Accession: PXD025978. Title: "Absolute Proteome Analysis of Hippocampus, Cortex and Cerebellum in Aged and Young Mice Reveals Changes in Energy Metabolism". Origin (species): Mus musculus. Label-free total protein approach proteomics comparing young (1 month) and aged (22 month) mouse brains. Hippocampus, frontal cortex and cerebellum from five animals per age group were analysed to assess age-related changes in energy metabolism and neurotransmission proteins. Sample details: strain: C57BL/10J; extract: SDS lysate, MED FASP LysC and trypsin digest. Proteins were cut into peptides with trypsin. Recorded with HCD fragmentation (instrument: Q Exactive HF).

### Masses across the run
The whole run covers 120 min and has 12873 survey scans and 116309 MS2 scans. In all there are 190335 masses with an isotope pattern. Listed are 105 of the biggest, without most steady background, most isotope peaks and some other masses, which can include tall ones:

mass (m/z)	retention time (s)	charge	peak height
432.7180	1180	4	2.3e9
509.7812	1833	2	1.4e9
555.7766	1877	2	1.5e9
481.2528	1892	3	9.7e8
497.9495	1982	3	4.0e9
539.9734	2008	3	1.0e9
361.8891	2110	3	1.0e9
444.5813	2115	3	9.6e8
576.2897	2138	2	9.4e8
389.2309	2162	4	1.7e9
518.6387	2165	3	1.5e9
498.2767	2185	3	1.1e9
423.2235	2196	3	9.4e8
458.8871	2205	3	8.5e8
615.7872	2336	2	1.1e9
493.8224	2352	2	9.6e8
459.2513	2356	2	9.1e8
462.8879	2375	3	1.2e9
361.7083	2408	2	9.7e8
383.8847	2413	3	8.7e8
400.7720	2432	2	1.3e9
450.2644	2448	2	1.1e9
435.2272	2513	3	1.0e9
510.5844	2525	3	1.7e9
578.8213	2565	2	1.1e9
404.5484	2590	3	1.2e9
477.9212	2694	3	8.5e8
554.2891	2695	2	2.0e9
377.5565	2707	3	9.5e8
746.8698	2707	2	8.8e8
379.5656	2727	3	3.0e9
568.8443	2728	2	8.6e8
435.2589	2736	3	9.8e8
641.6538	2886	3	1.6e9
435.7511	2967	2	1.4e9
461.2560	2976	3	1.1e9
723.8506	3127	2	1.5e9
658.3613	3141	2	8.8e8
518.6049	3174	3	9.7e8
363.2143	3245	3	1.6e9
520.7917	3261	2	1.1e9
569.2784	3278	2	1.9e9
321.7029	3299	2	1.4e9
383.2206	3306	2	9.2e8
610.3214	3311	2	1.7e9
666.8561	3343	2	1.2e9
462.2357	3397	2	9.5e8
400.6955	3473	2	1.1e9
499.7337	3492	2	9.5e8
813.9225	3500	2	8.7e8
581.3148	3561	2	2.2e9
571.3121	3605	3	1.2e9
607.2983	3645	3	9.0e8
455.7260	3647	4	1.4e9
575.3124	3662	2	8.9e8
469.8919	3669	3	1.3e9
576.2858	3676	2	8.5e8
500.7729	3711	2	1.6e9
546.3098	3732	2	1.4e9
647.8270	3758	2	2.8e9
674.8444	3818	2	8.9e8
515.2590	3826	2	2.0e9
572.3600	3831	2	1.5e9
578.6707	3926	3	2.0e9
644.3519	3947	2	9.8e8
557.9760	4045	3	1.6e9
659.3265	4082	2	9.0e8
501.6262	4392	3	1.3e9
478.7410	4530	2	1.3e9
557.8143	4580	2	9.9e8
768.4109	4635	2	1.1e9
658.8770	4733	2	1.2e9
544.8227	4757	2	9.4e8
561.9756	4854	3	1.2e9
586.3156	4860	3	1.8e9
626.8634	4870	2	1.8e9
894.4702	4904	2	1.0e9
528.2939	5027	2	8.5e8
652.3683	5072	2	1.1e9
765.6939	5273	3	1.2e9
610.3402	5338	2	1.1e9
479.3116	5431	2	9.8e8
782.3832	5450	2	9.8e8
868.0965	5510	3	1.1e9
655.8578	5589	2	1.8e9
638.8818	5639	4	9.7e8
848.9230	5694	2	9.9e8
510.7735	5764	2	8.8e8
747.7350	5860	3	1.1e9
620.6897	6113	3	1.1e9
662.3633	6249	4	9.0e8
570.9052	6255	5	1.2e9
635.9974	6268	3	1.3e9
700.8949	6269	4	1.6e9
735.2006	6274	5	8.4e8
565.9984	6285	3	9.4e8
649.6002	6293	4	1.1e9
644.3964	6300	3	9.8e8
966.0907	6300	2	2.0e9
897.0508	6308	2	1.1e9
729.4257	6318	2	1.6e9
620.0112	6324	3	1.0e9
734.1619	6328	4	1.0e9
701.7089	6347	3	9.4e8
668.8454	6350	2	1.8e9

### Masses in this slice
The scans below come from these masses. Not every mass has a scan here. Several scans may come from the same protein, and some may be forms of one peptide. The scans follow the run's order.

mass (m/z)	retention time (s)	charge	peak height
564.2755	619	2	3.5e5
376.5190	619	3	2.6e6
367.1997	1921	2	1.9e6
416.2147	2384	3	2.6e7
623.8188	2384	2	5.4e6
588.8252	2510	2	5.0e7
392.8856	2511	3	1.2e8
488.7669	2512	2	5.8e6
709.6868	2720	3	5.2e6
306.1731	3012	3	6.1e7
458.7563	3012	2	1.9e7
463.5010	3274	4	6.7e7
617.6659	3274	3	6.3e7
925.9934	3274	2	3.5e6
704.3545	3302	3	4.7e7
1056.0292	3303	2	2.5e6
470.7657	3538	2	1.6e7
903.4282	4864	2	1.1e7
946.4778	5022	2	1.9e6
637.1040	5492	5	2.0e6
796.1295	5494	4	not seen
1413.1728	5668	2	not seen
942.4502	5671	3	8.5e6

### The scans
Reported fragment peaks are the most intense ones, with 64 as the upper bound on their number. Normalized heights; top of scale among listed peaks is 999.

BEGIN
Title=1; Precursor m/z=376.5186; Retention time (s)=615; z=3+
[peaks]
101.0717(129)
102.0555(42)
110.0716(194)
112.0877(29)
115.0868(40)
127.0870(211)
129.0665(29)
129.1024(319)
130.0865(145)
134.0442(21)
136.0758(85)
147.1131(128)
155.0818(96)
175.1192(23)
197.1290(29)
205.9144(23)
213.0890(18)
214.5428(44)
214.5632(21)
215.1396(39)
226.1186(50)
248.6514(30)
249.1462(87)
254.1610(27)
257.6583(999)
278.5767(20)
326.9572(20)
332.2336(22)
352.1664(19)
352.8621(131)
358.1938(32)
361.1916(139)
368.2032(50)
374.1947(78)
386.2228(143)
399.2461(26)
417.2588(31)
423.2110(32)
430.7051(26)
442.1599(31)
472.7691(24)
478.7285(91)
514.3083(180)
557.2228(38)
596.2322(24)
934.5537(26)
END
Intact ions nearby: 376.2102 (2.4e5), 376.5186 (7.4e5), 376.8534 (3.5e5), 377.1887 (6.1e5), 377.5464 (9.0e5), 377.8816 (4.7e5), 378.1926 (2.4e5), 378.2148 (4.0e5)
Ranking:
#1 GPQTDDPRNK | good, 95%
Protein: Protein kinase C gamma type (Prkcg, P63318)
Assignments: 101.0717 [Q immonium]; 112.0877 [R-NH3 immonium]; 127.0870 [a2+]; 129.1024 [y1-H2O+]; 130.0865 [y1-NH3+]; 147.1131 [y1+]; 155.0818 [b2+]; 213.0890 [internal DP]; 226.1186 [internal PQ]; 249.1462 [y4-NH3++]; 254.1610 [internal PR]; 257.6583 [y4++]; 368.2032 [internal PRN]; 399.2461 [y3-H2O+]; 417.2588 [y3+]; 423.2110 [y7++]; 478.7285 [y8-NH3++]; 514.3083 [y4+]; 557.2228 [internal PQTDD]; 596.2322 [b6-H2O+]

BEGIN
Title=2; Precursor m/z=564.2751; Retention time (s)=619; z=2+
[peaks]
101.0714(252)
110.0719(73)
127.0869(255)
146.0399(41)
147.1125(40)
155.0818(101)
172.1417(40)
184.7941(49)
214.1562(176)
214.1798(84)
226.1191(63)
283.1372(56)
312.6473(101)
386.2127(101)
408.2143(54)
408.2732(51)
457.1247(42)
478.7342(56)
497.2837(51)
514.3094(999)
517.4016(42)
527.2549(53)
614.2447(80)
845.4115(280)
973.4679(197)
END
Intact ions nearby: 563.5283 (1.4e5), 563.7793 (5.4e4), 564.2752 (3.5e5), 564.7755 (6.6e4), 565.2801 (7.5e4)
The same neutral mass as scan 1, at another charge and at about the same time. The peaks in common include that scan's b2+, y1+ and y4+.
Ranking:
#1 GPQTDDPRNK | good, 90%
Protein: Protein kinase C gamma type (Prkcg, P63318)
Assignments: 101.0714 [Q immonium]; 127.0869 [a2+]; 147.1125 [y1+]; 155.0818 [b2+]; 226.1191 [internal PQ]; 283.1372 [b3+]; 497.2837 [y4-NH3+]; 514.3094 [y4+]; 527.2549 [y9-NH3++]; 614.2447 [b6+]; 845.4115 [y7+]; 973.4679 [y8+]

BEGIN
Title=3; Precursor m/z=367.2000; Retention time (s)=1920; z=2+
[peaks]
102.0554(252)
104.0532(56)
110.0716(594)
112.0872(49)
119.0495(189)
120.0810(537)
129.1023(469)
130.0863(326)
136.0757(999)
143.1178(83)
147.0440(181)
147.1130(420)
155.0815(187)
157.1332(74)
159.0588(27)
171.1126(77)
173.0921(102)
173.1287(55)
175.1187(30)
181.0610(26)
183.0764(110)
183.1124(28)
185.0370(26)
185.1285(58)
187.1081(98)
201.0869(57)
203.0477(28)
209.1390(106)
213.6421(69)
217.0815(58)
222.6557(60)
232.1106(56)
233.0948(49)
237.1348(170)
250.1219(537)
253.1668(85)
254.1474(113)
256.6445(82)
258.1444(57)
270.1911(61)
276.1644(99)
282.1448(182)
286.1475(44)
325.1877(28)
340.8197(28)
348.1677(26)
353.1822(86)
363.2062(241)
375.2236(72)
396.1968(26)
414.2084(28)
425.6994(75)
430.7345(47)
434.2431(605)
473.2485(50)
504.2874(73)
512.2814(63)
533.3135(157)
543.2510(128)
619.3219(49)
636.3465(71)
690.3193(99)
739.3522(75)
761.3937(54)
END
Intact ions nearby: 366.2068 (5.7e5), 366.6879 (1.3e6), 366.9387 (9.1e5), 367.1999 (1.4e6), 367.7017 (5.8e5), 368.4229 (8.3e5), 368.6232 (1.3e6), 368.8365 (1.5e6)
Ranking:
#1 EAVAICK | firm, 98%
Protein: Protein kinase C gamma type (Prkcg, P63318) (or a close relative)
Assignments: 102.0554 [a1+]; 129.1023 [y1-H2O+]; 130.0863 [y1-NH3+]; 147.1130 [y1+]; 173.0921 [a2+]; 183.0764 [b2-H2O+]; 201.0869 [b2+]; 232.1106 [y2-H2O+]; 233.0948 [y2-NH3+]; 250.1219 [y2+]; 282.1448 [b3-H2O+]; 353.1822 [b4-H2O+]; 363.2062 [y3+]; 434.2431 [y4+]; 533.3135 [y5+]

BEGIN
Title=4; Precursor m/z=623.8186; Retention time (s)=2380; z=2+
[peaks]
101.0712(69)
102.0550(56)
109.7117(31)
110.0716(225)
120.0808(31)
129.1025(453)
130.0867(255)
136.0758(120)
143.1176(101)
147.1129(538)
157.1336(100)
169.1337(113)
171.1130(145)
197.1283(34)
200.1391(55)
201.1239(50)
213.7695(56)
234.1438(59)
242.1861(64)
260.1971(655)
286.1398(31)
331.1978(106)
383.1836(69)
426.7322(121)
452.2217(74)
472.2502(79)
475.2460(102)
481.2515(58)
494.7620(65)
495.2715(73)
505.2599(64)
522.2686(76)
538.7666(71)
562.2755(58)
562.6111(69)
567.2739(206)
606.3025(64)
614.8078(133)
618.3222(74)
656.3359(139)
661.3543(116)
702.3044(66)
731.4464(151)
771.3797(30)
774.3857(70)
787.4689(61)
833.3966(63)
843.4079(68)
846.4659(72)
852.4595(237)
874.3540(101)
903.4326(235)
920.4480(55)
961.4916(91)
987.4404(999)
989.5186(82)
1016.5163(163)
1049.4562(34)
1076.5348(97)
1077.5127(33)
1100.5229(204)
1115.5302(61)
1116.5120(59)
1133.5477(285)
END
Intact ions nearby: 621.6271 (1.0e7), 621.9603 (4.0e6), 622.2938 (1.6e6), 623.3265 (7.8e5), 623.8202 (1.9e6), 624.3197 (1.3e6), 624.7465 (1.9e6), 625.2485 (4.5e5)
Ranking:
#1 LGDDDVRTDLK | firm, 99%
Protein: Caprin-1 (Caprin1, Q60865)
Assignments: 129.1025 [y1-H2O+]; 130.0867 [y1-NH3+]; 143.1176 [a2+]; 147.1129 [y1+]; 171.1130 [b2+]; 242.1861 [y2-H2O+]; 260.1971 [y2+]; 286.1398 [b3+]; 472.2502 [y8-H2O++]; 481.2515 [y8++]; 538.7666 [y9++]; 567.2739 [y10++]; 614.8078 [precursor-H2O++]; 731.4464 [y6+]; 846.4659 [y7+]; 961.4916 [y8+]; 987.4404 [b9+]; 1076.5348 [y9+]; 1100.5229 [b10+]; 1115.5302 [y10-H2O+]; 1116.5120 [y10-NH3+]; 1133.5477 [y10+]

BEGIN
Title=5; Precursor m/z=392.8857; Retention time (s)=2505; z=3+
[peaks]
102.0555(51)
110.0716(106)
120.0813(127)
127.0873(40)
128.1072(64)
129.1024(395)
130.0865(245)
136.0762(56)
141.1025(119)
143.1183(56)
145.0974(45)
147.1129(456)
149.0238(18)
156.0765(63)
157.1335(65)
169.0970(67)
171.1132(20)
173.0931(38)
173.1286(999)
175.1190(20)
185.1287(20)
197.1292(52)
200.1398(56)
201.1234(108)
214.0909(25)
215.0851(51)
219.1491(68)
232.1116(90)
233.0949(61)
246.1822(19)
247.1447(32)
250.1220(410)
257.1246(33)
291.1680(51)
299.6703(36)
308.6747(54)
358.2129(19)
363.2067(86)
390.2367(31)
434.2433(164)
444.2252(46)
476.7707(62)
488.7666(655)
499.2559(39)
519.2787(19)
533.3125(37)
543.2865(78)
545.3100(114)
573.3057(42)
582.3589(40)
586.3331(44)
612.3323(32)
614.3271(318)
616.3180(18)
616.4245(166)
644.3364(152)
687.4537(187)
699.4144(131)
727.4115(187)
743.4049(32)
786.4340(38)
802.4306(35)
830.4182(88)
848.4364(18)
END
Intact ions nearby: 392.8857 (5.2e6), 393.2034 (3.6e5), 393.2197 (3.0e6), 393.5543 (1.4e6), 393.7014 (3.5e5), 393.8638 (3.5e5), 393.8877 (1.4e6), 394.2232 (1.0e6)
Relative to scan 3, the neutral mass is about 443.25 Da heavier. Shared peaks include scan 3's y1+, y2+, y3+, y4+ and y5+. Moved by the same mass: that scan's b2+ to 644.3364 (b6+ here).
Ranking:
#1 SLSREAVAICK | firm, 99%
Protein: Protein kinase C gamma type (Prkcg, P63318)
Assignments: 102.0555 [E immonium]; 129.1024 [y1-H2O+]; 130.0865 [y1-NH3+]; 143.1183 [internal AV-CO]; 147.1129 [y1+]; 157.1335 [internal AI-CO]; 171.1132 [internal AV]; 173.1286 [a2+]; 185.1287 [internal AI]; 201.1234 [b2+]; 232.1116 [y2-H2O+]; 233.0949 [y2-NH3+]; 250.1220 [y2+]; 363.2067 [y3+]; 434.2433 [y4+]; 488.7666 [y9++]; 533.3125 [y5+]; 545.3100 [y10++]; 644.3364 [b6+]; 743.4049 [b7+]

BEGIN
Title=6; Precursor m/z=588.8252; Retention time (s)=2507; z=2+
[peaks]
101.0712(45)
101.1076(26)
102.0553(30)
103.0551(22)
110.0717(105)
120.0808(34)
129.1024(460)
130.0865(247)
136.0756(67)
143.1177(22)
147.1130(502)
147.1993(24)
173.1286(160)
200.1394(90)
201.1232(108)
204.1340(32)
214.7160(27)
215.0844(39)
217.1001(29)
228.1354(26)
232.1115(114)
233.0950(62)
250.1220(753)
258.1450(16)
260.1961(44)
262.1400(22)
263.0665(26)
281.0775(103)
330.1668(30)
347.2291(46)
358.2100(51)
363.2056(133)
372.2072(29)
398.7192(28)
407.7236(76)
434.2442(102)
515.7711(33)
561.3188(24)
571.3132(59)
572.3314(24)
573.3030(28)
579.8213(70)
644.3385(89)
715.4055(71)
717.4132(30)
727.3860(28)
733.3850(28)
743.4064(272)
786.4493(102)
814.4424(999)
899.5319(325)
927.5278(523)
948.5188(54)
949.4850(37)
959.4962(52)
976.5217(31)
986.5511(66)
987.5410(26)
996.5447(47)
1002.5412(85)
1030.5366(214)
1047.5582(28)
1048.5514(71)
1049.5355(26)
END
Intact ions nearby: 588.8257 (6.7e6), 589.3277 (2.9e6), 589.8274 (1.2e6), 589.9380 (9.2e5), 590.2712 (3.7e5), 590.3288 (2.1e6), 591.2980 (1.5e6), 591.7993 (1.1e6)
Same neutral mass as scan 5, in a different charge state and at about the same time. Shared peaks include scan 5's b2+, b6+, b7+, y1+, y2+, y3+ and y4+.
Ranking:
#1 SLSREAVAICK | firm, 99%
Protein: Protein kinase C gamma type (Prkcg, P63318)
Assignments: 101.1076 [K immonium]; 102.0553 [E immonium]; 129.1024 [y1-H2O+]; 130.0865 [y1-NH3+]; 147.1130 [y1+]; 173.1286 [a2+]; 201.1232 [b2+]; 217.1001 [internal IC]; 232.1115 [y2-H2O+]; 233.0950 [y2-NH3+]; 250.1220 [y2+]; 363.2056 [y3+]; 372.2072 [b7++]; 398.7192 [b8-H2O++]; 407.7236 [b8++]; 434.2442 [y4+]; 515.7711 [b10++]; 573.3030 [b5+]; 579.8213 [precursor-H2O++]; 644.3385 [b6+]; 715.4055 [a7+]; 733.3850 [y7+]; 743.4064 [b7+]; 786.4493 [a8+]; 814.4424 [b8+]; 899.5319 [a9+]; 927.5278 [b9+]; 959.4962 [y9-NH3+]; 976.5217 [y9+]; 1002.5412 [a10+]; 1030.5366 [b10+]

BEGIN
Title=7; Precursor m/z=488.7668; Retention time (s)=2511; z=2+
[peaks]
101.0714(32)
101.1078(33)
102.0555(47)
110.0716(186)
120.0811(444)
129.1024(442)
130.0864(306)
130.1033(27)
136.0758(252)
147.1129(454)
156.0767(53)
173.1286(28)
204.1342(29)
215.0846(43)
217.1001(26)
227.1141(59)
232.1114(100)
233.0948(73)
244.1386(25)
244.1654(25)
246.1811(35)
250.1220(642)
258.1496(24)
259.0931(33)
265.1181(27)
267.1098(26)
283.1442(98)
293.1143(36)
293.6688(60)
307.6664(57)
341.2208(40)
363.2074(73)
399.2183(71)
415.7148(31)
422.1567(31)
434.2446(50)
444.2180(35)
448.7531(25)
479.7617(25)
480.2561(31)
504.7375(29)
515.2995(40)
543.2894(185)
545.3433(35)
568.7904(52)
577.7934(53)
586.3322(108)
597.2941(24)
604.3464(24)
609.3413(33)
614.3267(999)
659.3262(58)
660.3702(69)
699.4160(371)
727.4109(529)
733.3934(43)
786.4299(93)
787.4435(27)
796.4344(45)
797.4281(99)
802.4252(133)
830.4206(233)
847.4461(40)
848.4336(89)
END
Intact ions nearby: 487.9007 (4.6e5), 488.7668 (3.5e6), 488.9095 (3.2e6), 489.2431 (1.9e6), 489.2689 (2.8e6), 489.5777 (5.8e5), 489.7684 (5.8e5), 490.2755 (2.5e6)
Compared with scan 5, the neutral mass is about 200.12 Da lighter. The two peak together, so the shorter may have broken off the longer in the ion source. The peaks in common include that scan's y1+, y2+, y3+ and y4+. Moved by the same mass: that scan's b6+ to 444.2180 (b4+ here), b7+ to 543.2894 (b5+ here).
Ranking:
#1 SREAVAICK | firm, 99%
Protein: Protein kinase C gamma type (Prkcg, P63318)
Assignments: 101.1078 [K immonium]; 102.0555 [E immonium]; 129.1024 [y1-H2O+]; 130.0864 [y1-NH3+]; 147.1129 [y1+]; 217.1001 [internal IC]; 227.1141 [b2-NH3+]; 232.1114 [y2-H2O+]; 233.0948 [y2-NH3+]; 244.1386 [b2+]; 250.1220 [y2+]; 307.6664 [b6++]; 363.2074 [y3+]; 415.7148 [b8++]; 434.2446 [y4+]; 444.2180 [b4+]; 479.7617 [precursor-H2O++]; 480.2561 [precursor-NH3++]; 543.2894 [b5+]; 586.3322 [a6+]; 597.2941 [b6-NH3+]; 604.3464 [y6+]; 614.3267 [b6+]; 699.4160 [a7+]; 727.4109 [b7+]; 733.3934 [y7+]; 802.4252 [a8+]; 830.4206 [b8+]

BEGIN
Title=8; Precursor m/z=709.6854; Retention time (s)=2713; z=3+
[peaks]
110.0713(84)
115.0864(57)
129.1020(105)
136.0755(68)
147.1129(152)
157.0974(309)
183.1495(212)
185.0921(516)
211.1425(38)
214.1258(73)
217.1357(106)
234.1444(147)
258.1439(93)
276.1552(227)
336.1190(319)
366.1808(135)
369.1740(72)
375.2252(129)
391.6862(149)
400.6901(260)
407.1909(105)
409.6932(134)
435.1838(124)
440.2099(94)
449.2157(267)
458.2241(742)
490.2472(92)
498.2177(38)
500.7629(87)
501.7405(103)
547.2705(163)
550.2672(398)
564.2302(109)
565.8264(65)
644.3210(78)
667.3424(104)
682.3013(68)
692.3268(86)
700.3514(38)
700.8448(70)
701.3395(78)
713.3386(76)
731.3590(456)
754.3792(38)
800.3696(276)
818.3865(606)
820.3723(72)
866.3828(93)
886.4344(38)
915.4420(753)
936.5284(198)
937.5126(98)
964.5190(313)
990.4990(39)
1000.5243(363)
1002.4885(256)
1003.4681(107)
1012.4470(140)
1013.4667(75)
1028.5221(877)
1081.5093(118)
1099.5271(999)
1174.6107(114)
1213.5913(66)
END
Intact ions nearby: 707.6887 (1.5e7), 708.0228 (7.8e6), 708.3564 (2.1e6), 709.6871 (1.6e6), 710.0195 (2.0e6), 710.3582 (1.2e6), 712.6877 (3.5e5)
Ranking:
#1 VRM(ox)GPSSSPIPSPSPSPTDSK | good, 90%
Protein: Protein kinase C gamma type (Prkcg, P63318)
Assignments: 129.1020 [y1-H2O+]; 147.1129 [y1+]; 157.0974 [internal PS-CO]; 183.1495 [internal PI-CO]; 185.0921 [internal PS]; 211.1425 [internal PI]; 234.1444 [y2+]; 366.1808 [b7++]; 400.6901 [b8-H2O++]; 409.6932 [b8++]; 449.2157 [b9-H2O++]; 458.2241 [b9++]; 498.2177 [internal PSPTD]; 501.7405 [y10++]; 547.2705 [y5+]; 550.2672 [y11++]; 644.3210 [b6+]; 713.3386 [b7-H2O+]; 731.3590 [b7+]; 800.3696 [b8-H2O+]; 818.3865 [b8+]; 915.4420 [b9+]; 964.5190 [b10-CH4SO+]; 1000.5243 [a10+]; 1002.4885 [y10+]; 1028.5221 [b10+]; 1081.5093 [y11-H2O+]; 1099.5271 [y11+]

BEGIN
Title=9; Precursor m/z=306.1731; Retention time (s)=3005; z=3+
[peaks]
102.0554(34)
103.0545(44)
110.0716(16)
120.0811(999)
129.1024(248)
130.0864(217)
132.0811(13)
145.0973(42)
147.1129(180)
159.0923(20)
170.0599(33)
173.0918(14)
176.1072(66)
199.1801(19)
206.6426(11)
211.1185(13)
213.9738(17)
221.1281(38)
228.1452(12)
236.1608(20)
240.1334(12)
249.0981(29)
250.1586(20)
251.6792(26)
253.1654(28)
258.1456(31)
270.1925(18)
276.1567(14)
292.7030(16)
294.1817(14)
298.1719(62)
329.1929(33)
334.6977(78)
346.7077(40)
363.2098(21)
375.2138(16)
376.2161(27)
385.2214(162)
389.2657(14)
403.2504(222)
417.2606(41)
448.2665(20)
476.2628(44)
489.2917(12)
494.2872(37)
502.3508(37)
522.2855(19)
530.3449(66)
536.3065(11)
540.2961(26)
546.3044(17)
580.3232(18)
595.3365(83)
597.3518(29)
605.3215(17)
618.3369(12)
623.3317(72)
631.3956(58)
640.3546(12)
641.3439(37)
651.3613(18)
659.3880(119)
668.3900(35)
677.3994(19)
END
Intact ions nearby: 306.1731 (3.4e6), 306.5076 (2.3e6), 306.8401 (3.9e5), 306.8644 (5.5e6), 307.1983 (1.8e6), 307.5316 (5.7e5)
Ranking:
#1 FTARFFK | firm, 99%
Protein: Protein kinase C gamma type (Prkcg, P63318) (or a close relative)
Assignments: 120.0811 [F immonium]; 129.1024 [y1-H2O+]; 130.0864 [y1-NH3+]; 145.0973 [internal TA-CO]; 147.1129 [y1+]; 173.0918 [internal TA]; 221.1281 [y3++]; 228.1452 [internal AR]; 294.1817 [y2+]; 329.1929 [internal TAR]; 334.6977 [y5++]; 375.2138 [internal ARF]; 376.2161 [y6-H2O++]; 385.2214 [y6++]; 448.2665 [a4+]; 476.2628 [b4+]; 522.2855 [internal ARFF]; 580.3232 [y4-NH3+]; 595.3365 [a5+]; 597.3518 [y4+]; 605.3215 [b5-H2O+]; 623.3317 [b5+]; 651.3613 [y5-NH3+]; 668.3900 [y5+]

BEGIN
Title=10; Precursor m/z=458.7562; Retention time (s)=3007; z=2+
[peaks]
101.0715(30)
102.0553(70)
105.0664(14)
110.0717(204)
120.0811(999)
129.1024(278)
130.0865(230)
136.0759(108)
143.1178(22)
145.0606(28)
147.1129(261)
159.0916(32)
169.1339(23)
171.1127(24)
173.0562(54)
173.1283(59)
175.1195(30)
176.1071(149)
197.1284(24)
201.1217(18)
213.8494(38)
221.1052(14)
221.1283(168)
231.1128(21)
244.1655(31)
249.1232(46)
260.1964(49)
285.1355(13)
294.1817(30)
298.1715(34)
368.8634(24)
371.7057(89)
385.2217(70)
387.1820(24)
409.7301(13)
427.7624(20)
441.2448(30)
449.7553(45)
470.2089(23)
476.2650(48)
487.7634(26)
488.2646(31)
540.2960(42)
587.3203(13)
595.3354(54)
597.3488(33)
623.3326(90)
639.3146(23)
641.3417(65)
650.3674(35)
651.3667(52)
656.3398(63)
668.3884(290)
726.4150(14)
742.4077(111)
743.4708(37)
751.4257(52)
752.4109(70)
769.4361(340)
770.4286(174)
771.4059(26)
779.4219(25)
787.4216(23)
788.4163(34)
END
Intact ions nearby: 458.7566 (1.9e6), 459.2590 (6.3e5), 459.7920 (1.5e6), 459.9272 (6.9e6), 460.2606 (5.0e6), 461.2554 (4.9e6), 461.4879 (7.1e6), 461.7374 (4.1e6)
Same neutral mass as scan 9, in a different charge state and at about the same time. Recurring here: that scan's b4+, b5+, y1+, y2+, y4+, y5+ and y6++.
Ranking:
#1 FTARFFK | firm, 99%
Protein: Protein kinase C gamma type (Prkcg, P63318) (or a close relative)
Assignments: 120.0811 [F immonium]; 129.1024 [y1-H2O+]; 130.0865 [y1-NH3+]; 147.1129 [y1+]; 221.1283 [a2+]; 231.1128 [b2-H2O+]; 249.1232 [b2+]; 294.1817 [y2+]; 385.2217 [y6++]; 449.7553 [precursor-H2O++]; 476.2650 [b4+]; 595.3354 [a5+]; 597.3488 [y4+]; 623.3326 [b5+]; 651.3667 [y5-NH3+]; 668.3884 [y5+]; 751.4257 [y6-H2O+]; 752.4109 [y6-NH3+]; 769.4361 [y6+]

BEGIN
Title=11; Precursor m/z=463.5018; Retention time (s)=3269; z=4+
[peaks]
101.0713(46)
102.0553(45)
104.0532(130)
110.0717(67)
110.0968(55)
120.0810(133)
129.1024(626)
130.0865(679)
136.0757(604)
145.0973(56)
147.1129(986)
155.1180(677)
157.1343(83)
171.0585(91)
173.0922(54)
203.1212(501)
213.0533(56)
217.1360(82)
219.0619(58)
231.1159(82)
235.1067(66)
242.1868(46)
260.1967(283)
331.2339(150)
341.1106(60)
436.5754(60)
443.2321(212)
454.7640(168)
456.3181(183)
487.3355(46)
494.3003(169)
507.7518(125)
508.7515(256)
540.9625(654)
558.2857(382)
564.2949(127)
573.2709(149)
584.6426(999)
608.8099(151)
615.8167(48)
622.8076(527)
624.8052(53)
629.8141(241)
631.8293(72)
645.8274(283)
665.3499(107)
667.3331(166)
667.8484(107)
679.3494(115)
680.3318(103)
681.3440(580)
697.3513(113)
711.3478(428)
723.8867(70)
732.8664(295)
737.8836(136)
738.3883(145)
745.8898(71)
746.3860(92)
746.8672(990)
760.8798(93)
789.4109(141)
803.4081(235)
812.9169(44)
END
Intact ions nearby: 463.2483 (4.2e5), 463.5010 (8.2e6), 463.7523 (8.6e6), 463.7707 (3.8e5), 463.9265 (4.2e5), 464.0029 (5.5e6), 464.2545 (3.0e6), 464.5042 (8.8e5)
Ranking:
#1 VMLAERRGSDELYAIK | firm, 99%
Protein: Protein kinase C gamma type (Prkcg, P63318)
Assignments: 102.0553 [E immonium]; 104.0532 [M immonium]; 129.1024 [y1-H2O+]; 130.0865 [y1-NH3+]; 136.0757 [Y immonium]; 147.1129 [y1+]; 203.1212 [a2+]; 231.1159 [b2+]; 235.1067 [internal YA]; 242.1868 [y2-H2O+]; 260.1967 [y2+]; 331.2339 [y3+]; 436.5754 [y11+++]; 494.3003 [y4+]; 540.9625 [y14+++]; 558.2857 [b10++]; 584.6426 [y15+++]; 622.8076 [b11++]; 679.3494 [b12++]; 745.8898 [y13-NH3++]; 746.3860 [y13-NH3++ M+1]; 760.8798 [b13++]

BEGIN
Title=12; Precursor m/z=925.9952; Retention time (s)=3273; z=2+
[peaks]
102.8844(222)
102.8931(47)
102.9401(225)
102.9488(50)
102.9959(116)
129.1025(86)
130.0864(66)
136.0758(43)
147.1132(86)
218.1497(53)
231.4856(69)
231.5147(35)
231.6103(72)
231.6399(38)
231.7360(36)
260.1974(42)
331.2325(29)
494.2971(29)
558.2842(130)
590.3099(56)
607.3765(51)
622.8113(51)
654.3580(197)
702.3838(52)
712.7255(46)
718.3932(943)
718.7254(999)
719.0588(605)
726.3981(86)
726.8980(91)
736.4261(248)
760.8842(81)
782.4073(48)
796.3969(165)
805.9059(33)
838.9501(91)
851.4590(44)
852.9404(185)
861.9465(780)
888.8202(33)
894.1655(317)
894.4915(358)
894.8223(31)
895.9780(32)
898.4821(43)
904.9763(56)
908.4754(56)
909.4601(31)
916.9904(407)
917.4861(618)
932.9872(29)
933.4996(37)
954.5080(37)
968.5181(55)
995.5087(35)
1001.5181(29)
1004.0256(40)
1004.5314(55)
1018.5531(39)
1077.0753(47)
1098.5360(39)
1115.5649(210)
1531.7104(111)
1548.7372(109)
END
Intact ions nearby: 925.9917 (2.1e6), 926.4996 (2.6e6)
The same neutral mass as scan 11, at another charge and at about the same time. Shared peaks include scan 11's b10++, b11++, b13++, y1+, y2+, y3+ and y4+.
Ranking:
#1 VMLAERRGSDELYAIK | firm, 99%
Protein: Protein kinase C gamma type (Prkcg, P63318)
Assignments: 129.1025 [y1-H2O+]; 130.0864 [y1-NH3+]; 136.0758 [Y immonium]; 147.1132 [y1+]; 260.1974 [y2+]; 331.2325 [y3+]; 494.2971 [y4+]; 558.2842 [b10++]; 607.3765 [y5+]; 622.8113 [b11++]; 654.3580 [y11++]; 736.4261 [y6+]; 760.8842 [b13++]; 796.3969 [b14++]; 851.4590 [y7+]; 852.9404 [b15++]; 916.9904 [precursor-H2O++]; 917.4861 [precursor-NH3++]; 995.5087 [y9+]; 1098.5360 [b10-NH3+]; 1115.5649 [b10+]

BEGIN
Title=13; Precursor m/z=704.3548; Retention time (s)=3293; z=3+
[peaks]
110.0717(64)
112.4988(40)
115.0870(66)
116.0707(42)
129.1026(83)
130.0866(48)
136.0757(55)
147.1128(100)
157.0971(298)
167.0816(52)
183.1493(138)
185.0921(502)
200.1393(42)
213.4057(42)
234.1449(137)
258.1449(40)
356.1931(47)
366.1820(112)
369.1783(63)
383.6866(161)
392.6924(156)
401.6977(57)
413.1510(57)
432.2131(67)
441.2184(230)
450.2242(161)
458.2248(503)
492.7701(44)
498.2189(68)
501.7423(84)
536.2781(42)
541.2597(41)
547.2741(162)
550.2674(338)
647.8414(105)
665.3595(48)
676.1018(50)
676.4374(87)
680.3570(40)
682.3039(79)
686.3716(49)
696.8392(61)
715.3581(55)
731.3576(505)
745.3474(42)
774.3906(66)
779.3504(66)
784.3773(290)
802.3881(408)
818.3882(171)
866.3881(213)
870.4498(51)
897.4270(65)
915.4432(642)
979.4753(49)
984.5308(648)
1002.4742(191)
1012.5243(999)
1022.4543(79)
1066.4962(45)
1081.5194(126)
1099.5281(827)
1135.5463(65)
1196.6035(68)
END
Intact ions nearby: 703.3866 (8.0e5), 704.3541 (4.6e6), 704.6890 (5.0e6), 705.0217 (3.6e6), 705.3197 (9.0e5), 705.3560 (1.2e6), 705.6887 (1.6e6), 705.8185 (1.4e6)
Relative to scan 8, this peptide measures about 15.99 Da lighter. Recurring here: that scan's y1+, y2+, y5+, y10+, y10++, y11+ and y11++. Moved by the same mass, divided by the ion's charge: that scan's b7+ to 715.3581, b8+ to 802.3881, b8++ to 401.6977, b10+ to 1012.5243.
Ranking:
#1 VRMGPSSSPIPSPSPSPTDSK | firm, 99%
Protein: Protein kinase C gamma type (Prkcg, P63318)
Assignments: 129.1026 [y1-H2O+]; 130.0866 [y1-NH3+]; 147.1128 [y1+]; 157.0971 [internal PS-CO]; 167.0816 [internal PS-H2O]; 185.0921 [internal PS]; 234.1449 [y2+]; 366.1820 [y7++]; 369.1783 [internal PSPS]; 392.6924 [b8-H2O++]; 401.6977 [b8++]; 432.2131 [y4-H2O+]; 441.2184 [b9-H2O++]; 450.2242 [y4+]; 458.2248 [y9++]; 498.2189 [internal PSPTD]; 501.7423 [y10++]; 541.2597 [y11-H2O++]; 547.2741 [y5+]; 550.2674 [y11++]; 715.3581 [b7+]; 731.3576 [y7+]; 774.3906 [a8+]; 784.3773 [b8-H2O+]; 802.3881 [b8+]; 818.3882 [y8+]; 897.4270 [y9-H2O+]; 915.4432 [y9+]; 984.5308 [a10+]; 1002.4742 [y10+]; 1012.5243 [b10+]; 1081.5194 [y11-H2O+]; 1099.5281 [y11+]; 1196.6035 [b12+]

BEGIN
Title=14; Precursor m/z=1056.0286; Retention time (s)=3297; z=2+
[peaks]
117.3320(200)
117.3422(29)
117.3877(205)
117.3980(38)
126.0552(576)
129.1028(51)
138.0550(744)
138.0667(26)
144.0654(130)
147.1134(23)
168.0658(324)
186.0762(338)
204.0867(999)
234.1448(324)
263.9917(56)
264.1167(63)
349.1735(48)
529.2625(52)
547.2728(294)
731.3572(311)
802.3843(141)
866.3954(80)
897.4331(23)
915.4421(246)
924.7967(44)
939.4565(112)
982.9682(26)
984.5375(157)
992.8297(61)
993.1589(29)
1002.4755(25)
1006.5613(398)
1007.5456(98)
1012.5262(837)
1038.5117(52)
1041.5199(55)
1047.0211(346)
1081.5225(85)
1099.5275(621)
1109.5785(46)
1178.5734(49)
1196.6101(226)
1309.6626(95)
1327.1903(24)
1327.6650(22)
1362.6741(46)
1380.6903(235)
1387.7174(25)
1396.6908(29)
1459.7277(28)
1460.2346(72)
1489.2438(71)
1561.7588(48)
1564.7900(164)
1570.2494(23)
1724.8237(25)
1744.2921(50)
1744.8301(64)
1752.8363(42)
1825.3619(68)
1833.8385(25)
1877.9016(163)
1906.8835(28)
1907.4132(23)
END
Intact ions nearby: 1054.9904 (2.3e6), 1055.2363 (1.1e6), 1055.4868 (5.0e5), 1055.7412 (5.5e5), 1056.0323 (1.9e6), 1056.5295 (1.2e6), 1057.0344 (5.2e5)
Same neutral mass as scan 13, at another charge and at about the same time. The peaks in common include that scan's b12+, y1+, y2+, y5+, y7+, y9+, y10+ and y11+.
Ranking:
#1 VRMGPSSSPIPSPSPSPTDSK | firm, 99%
Protein: Protein kinase C gamma type (Prkcg, P63318)
Assignments: 129.1028 [y1-H2O+]; 147.1134 [y1+]; 234.1448 [y2+]; 349.1735 [y3+]; 529.2625 [y5-H2O+]; 547.2728 [y5+]; 731.3572 [y7+]; 802.3843 [b8+]; 897.4331 [y9-H2O+]; 915.4421 [y9+]; 939.4565 [b19++]; 982.9682 [b20++]; 1002.4755 [y10+]; 1012.5262 [b10+]; 1047.0211 [precursor-H2O++]; 1081.5225 [y11-H2O+]; 1099.5275 [y11+]; 1109.5785 [b11+]; 1196.6101 [b12+]; 1309.6626 [y13+]; 1362.6741 [b14-H2O+]; 1380.6903 [b14+]; 1396.6908 [y14+]; 1459.7277 [b15-H2O+]; 1564.7900 [b16+]; 1724.8237 [y18+]; 1877.9016 [b19+]

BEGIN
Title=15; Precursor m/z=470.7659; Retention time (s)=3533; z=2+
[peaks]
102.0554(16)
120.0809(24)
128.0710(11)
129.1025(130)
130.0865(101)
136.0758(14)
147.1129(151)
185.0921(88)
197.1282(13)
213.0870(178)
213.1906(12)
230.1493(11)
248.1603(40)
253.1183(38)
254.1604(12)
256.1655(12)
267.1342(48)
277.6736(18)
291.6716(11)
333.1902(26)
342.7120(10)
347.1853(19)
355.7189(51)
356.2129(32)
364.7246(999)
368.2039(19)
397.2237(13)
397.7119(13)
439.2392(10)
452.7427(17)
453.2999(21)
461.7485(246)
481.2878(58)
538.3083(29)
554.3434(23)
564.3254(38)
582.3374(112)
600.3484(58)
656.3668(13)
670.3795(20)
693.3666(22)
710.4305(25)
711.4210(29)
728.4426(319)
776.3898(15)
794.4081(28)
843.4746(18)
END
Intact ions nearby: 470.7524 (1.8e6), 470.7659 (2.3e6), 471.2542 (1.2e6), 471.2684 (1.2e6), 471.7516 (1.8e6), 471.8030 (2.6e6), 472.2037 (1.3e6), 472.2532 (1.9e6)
Ranking:
#1 PDPRNLTK | good, 90%
Protein: Protein kinase C gamma type (Prkcg, P63318)
Assignments: 129.1025 [y1-H2O+]; 130.0865 [y1-NH3+]; 147.1129 [y1+]; 185.0921 [a2+]; 213.0870 [b2+]; 230.1493 [y2-H2O+]; 248.1603 [y2+]; 254.1604 [internal PR]; 347.1853 [b6++]; 355.7189 [y6-H2O++]; 356.2129 [y6-NH3++]; 364.7246 [y6++]; 368.2039 [internal PRN]; 397.7119 [b7++]; 481.2878 [internal PRNL]; 582.3374 [internal PRNLT]; 693.3666 [b6+]; 710.4305 [y6-H2O+]; 711.4210 [y6-NH3+]; 728.4426 [y6+]; 794.4081 [b7+]; 843.4746 [y7+]

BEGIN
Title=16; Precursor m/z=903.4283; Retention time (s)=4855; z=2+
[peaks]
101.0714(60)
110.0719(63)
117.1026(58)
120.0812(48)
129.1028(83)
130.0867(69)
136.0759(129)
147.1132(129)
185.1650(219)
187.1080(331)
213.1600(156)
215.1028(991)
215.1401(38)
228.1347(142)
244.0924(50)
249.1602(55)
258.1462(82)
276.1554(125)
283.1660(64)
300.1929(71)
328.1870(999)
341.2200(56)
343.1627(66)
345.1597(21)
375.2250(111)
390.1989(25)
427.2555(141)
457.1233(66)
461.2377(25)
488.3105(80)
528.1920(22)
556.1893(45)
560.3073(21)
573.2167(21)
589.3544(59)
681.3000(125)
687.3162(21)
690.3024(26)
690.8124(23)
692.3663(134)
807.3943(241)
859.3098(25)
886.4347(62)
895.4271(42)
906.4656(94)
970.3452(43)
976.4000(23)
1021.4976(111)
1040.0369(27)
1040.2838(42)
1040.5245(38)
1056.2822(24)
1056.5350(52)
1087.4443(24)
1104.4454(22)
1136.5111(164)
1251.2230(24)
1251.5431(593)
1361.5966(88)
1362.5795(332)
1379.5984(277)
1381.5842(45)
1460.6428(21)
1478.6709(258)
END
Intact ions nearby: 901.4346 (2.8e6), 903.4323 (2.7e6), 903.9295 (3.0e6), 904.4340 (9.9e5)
Ranking:
#1 DVIVQDDDVDCTLVEK | firm, 99%
Protein: Protein kinase C gamma type (Prkcg, P63318)
Assignments: 101.0714 [Q immonium]; 129.1028 [y1-H2O+]; 130.0867 [y1-NH3+]; 147.1132 [y1+]; 185.1650 [internal VI-CO]; 187.1080 [a2+]; 213.1600 [internal VI]; 215.1028 [b2+]; 215.1401 [internal TL]; 228.1347 [internal VQ]; 244.0924 [internal QD]; 258.1462 [y2-H2O+]; 276.1554 [y2+]; 300.1929 [a3+]; 328.1870 [b3+]; 341.2200 [internal IVQ]; 343.1627 [internal VQD]; 375.2250 [y3+]; 427.2555 [b4+]; 488.3105 [y4+]; 589.3544 [y5+]; 681.3000 [y12-H2O++]; 690.3024 [y12++]; 692.3663 [y6+]; 807.3943 [y7+]; 906.4656 [y8+]; 1021.4976 [y9+]; 1136.5111 [y10+]; 1251.5431 [y11+]; 1361.5966 [y12-H2O+]; 1362.5795 [y12-NH3+]; 1379.5984 [y12+]; 1478.6709 [y13+]

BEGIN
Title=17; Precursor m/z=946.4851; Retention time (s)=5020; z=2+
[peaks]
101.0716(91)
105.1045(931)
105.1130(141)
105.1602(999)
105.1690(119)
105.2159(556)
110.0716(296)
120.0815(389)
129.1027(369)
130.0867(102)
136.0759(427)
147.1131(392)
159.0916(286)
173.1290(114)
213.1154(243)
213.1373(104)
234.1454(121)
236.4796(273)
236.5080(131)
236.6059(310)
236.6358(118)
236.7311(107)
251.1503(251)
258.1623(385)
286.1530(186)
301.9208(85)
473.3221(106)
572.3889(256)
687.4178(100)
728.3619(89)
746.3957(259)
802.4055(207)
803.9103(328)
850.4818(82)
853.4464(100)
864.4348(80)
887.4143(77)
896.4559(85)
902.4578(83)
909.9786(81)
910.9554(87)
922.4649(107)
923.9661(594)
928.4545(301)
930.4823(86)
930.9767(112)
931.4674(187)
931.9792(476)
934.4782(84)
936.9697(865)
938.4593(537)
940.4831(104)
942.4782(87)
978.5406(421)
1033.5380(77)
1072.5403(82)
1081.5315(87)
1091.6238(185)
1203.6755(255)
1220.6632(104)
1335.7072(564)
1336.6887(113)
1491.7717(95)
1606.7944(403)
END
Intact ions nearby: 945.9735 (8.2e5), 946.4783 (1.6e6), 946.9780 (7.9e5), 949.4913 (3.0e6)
Ranking:
#1 WVDGVDEIQYDVGRIK | firm, 99%
Protein: Syntaxin-16 (Stx16, Q8BVI5)
Assignments: 101.0716 [Q immonium]; 129.1027 [y1-H2O+]; 130.0867 [y1-NH3+]; 136.0759 [Y immonium]; 147.1131 [y1+]; 159.0916 [W immonium]; 258.1623 [a2+]; 286.1530 [b2+]; 473.3221 [y4+]; 572.3889 [y5+]; 687.4178 [y6+]; 746.3957 [y13++]; 803.9103 [y14++]; 850.4818 [y7+]; 853.4464 [y15++]; 864.4348 [b15-H2O++]; 978.5406 [y8+]; 1091.6238 [y9+]; 1220.6632 [y10+]; 1335.7072 [y11+]; 1491.7717 [y13+]

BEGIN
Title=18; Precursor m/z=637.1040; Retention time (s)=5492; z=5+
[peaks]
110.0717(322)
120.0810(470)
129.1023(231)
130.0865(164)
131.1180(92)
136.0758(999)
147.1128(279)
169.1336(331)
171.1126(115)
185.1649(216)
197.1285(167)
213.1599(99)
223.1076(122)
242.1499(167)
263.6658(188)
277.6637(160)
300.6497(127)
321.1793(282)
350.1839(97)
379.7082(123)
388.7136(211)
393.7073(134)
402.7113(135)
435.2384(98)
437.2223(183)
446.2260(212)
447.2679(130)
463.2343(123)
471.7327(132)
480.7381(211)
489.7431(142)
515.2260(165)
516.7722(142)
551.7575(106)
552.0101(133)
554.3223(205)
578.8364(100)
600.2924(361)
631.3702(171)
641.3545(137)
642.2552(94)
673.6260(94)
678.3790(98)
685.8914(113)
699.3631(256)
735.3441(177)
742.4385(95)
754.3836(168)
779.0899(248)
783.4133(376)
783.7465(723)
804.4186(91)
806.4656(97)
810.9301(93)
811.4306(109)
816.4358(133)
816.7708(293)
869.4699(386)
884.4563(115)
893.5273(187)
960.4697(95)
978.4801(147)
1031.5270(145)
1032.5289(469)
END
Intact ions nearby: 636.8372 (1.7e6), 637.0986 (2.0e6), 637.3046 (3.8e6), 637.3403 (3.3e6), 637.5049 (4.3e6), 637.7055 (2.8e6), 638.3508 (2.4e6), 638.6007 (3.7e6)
Ranking:
#1 FRLHSYSSPTFCD(-h2o)H(ox)CGSLLYGLVHQGMK | speculative, 20%
#2 FRLHSYSSP(ox)TFCD(-h2o)HCGSLLYGLVHQGMK | speculative, 20%
Protein: Protein kinase C gamma type (Prkcg, P63318), if the peptide is right
Assignments for the first candidate: 110.0717 [H immonium]; 120.0810 [F immonium]; 129.1023 [y1-H2O+]; 130.0865 [y1-NH3+]; 136.0758 [Y immonium]; 147.1128 [y1+]; 171.1126 [internal GL]; 185.1649 [internal LV-CO]; 213.1599 [internal LV]; 277.6637 [b4++]; 300.6497 [y5++]; 321.1793 [b5++]; 350.1839 [y6++]; 393.7073 [b6-H2O++]; 402.7113 [b6++]; 435.2384 [y8++]; 437.2223 [b7-H2O++]; 446.2260 [b7++]; 463.2343 [y4+]; 480.7381 [b8-H2O++]; 489.7431 [b8++]; 516.7722 [y9++]; 554.3223 [b4+]; 600.2924 [y5+]; 641.3545 [b5+]; 699.3631 [y6+]; 735.3441 [y20+++]; 804.4186 [b6+]; 869.4699 [y8+]; 960.4697 [b8-H2O+]; 978.4801 [b8+]; 1032.5289 [y9+]

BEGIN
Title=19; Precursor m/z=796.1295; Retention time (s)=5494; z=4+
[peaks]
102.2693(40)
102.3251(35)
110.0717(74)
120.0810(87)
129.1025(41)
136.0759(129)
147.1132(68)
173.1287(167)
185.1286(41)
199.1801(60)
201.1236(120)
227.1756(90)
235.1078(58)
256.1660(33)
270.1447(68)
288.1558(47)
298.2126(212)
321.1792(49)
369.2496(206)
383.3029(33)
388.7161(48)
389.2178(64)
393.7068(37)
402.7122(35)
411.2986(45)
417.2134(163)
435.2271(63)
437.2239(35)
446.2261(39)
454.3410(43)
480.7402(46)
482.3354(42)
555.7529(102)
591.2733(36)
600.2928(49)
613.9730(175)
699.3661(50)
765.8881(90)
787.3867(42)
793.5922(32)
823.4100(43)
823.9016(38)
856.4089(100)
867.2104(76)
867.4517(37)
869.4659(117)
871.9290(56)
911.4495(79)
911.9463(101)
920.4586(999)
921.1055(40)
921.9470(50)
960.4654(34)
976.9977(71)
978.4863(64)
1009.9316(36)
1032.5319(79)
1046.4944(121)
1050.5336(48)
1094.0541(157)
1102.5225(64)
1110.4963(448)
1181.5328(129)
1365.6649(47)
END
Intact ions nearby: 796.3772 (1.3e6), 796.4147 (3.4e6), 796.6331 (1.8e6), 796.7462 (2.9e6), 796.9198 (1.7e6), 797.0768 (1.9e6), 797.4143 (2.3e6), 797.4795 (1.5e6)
Ranking:
#1 FRLHSYSSPTFCD(-h2o)H(ox)CGSLLYGLVHQGMK | speculative, 20%
#2 FRLHSYSSP(ox)TFCD(-h2o)HCGSLLYGLVHQGMK | speculative, 20%
Protein: Protein kinase C gamma type (Prkcg, P63318), if the peptide is right
Assignments for the first candidate: 110.0717 [H immonium]; 120.0810 [F immonium]; 129.1025 [y1-H2O+]; 136.0759 [Y immonium]; 147.1132 [y1+]; 321.1792 [b5++]; 393.7068 [b6-H2O++]; 402.7122 [b6++]; 437.2239 [b7-H2O++]; 446.2261 [b7++]; 480.7402 [b8-H2O++]; 600.2928 [y5+]; 699.3661 [y6+]; 787.3867 [b6-NH3+]; 869.4659 [y8+]; 960.4654 [b8-H2O+]; 978.4863 [b8+]; 1009.9316 [b18-H2O++]; 1032.5319 [y9+]; 1102.5225 [y20++]

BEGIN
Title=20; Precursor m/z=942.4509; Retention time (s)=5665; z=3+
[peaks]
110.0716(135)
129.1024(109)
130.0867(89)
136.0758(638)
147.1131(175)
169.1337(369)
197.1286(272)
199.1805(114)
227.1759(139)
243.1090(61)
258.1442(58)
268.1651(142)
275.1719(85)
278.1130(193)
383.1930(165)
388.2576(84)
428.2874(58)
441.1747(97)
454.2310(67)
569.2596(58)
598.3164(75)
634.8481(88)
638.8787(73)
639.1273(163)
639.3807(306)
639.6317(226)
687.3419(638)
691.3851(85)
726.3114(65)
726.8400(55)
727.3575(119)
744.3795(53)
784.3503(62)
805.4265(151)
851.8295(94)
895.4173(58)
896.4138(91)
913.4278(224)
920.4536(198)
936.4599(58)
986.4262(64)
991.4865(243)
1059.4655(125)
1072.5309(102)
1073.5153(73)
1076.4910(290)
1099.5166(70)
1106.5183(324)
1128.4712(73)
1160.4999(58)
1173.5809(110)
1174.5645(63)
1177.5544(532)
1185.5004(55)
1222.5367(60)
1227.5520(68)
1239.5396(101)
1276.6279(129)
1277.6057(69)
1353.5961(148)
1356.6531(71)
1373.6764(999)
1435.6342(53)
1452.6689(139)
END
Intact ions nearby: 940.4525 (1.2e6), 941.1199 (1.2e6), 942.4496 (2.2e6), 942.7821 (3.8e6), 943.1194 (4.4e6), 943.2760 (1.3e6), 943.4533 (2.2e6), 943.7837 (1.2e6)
Ranking:
#1 LLNQEEGEYYNVPVADADNCSLLQK | firm, 99%
Protein: Protein kinase C gamma type (Prkcg, P63318)
Assignments: 129.1024 [y1-H2O+]; 130.0867 [y1-NH3+]; 136.0758 [Y immonium]; 147.1131 [y1+]; 169.1337 [internal VP-CO]; 197.1286 [internal VP]; 199.1805 [a2+]; 227.1759 [b2+]; 243.1090 [internal NQ]; 258.1442 [y2-NH3+]; 268.1651 [internal PVA]; 275.1719 [y2+]; 278.1130 [internal YN]; 383.1930 [internal PVAD]; 388.2576 [y3+]; 441.1747 [internal YYN]; 454.2310 [internal PVADA]; 569.2596 [internal PVADAD]; 598.3164 [b5+]; 687.3419 [y13++]; 691.3851 [y6+]; 727.3575 [b6+]; 805.4265 [y7+]; 895.4173 [b8-H2O+]; 913.4278 [b8+]; 920.4536 [y8+]; 991.4865 [y9+]; 1059.4655 [b9-NH3+]; 1076.4910 [b9+]; 1106.5183 [y10+]; 1177.5544 [y11+]; 1222.5367 [b10-NH3+]; 1276.6279 [y12+]; 1353.5961 [b11+]; 1373.6764 [y13+]; 1435.6342 [b12-NH3+]; 1452.6689 [b12+]

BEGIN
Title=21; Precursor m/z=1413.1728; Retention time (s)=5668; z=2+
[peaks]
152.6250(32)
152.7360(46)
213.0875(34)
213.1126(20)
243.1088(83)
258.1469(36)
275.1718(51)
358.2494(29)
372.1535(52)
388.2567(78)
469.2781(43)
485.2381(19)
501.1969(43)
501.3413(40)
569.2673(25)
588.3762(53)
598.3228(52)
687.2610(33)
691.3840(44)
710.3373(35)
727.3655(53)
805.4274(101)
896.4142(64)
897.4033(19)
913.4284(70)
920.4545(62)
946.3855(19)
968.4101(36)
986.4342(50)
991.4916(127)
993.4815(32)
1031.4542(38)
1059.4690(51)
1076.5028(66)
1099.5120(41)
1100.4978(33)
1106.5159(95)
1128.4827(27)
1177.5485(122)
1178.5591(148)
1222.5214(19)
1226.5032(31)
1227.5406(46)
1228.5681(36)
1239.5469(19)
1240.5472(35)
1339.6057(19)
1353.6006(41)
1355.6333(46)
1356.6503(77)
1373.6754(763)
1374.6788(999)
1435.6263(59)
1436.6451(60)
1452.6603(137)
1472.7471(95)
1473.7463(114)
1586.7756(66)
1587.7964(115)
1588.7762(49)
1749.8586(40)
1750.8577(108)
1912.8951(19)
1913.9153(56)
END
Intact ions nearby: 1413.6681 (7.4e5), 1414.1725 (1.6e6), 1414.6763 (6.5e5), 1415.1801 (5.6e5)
Same neutral mass as scan 20, at another charge and at about the same time. The peaks in common include that scan's y3+, y6+, y7+, y8+, y9+, y10+, y11+ and y13+.
Ranking:
#1 LLNQEEGEYYNVPVADADNCSLLQK | firm, 99%
Protein: Protein kinase C gamma type (Prkcg, P63318)
Assignments: 243.1088 [internal NQ]; 258.1469 [y2-NH3+]; 275.1718 [y2+]; 372.1535 [internal NQE]; 388.2567 [y3+]; 469.2781 [b4+]; 485.2381 [internal LNQE]; 501.1969 [internal NQEE]; 501.3413 [y4+]; 588.3762 [y5+]; 598.3228 [b5+]; 691.3840 [y6+]; 710.3373 [b6-NH3+]; 727.3655 [b6+]; 805.4274 [y7+]; 913.4284 [b8+]; 920.4545 [y8+]; 991.4916 [y9+]; 1059.4690 [b9-NH3+]; 1076.5028 [b9+]; 1106.5159 [y10+]; 1177.5485 [y11+]; 1178.5591 [y11+ M+1]; 1222.5214 [b10-NH3+]; 1239.5469 [b10+]; 1353.6006 [b11+]; 1373.6754 [y13+]; 1374.6788 [y13+ M+1]; 1435.6263 [b12-NH3+]; 1452.6603 [b12+]; 1472.7471 [y14+]; 1473.7463 [y14+ M+1]; 1586.7756 [y15+]; 1749.8586 [y16+]

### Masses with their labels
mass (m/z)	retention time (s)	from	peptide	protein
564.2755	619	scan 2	GPQTDDPRNK	Prkcg
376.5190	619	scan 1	GPQTDDPRNK	Prkcg
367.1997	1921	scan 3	EAVAICK	Prkcg (or a close relative)
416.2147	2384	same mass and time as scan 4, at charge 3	LGDDDVRTDLK	Caprin1
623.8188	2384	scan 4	LGDDDVRTDLK	Caprin1
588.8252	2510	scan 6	SLSREAVAICK	Prkcg
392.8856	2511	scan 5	SLSREAVAICK	Prkcg
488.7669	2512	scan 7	SREAVAICK	Prkcg
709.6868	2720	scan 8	VRM(ox)GPSSSPIPSPSPSPTDSK	Prkcg
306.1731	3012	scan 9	FTARFFK	Prkcg (or a close relative)
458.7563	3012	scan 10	FTARFFK	Prkcg (or a close relative)
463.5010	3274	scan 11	VMLAERRGSDELYAIK	Prkcg
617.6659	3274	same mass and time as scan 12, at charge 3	VMLAERRGSDELYAIK	Prkcg
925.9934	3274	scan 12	VMLAERRGSDELYAIK	Prkcg
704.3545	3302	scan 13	VRMGPSSSPIPSPSPSPTDSK	Prkcg
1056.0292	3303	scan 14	VRMGPSSSPIPSPSPSPTDSK	Prkcg
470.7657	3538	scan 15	PDPRNLTK	Prkcg
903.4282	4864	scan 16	DVIVQDDDVDCTLVEK	Prkcg
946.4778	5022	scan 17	WVDGVDEIQYDVGRIK	Stx16
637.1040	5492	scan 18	FRLHSYSSPTFCD(-h2o)H(ox)CGSLLYGLVHQGMK (only a guess)	Prkcg, if the peptide is right
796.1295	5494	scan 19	FRLHSYSSPTFCD(-h2o)H(ox)CGSLLYGLVHQGMK (only a guess)	Prkcg, if the peptide is right
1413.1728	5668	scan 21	LLNQEEGEYYNVPVADADNCSLLQK	Prkcg
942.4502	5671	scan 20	LLNQEEGEYYNVPVADADNCSLLQK	Prkcg

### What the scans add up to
- Scans 1, 2, 3, 5, 6, 7, 8, 9, 10, 11, 12, 13, 14, 15, 16, 20 and 21: 10 peptides of Protein kinase C gamma type (Prkcg, P63318). These scans cover residues 38-44, 91-100, 202-209, 277-301, 315-335, 365-380, 385-400 and 577-587 of its 697 residues. 2 of the peptides could also come from a close relative. Scans 18 and 19 may belong here too.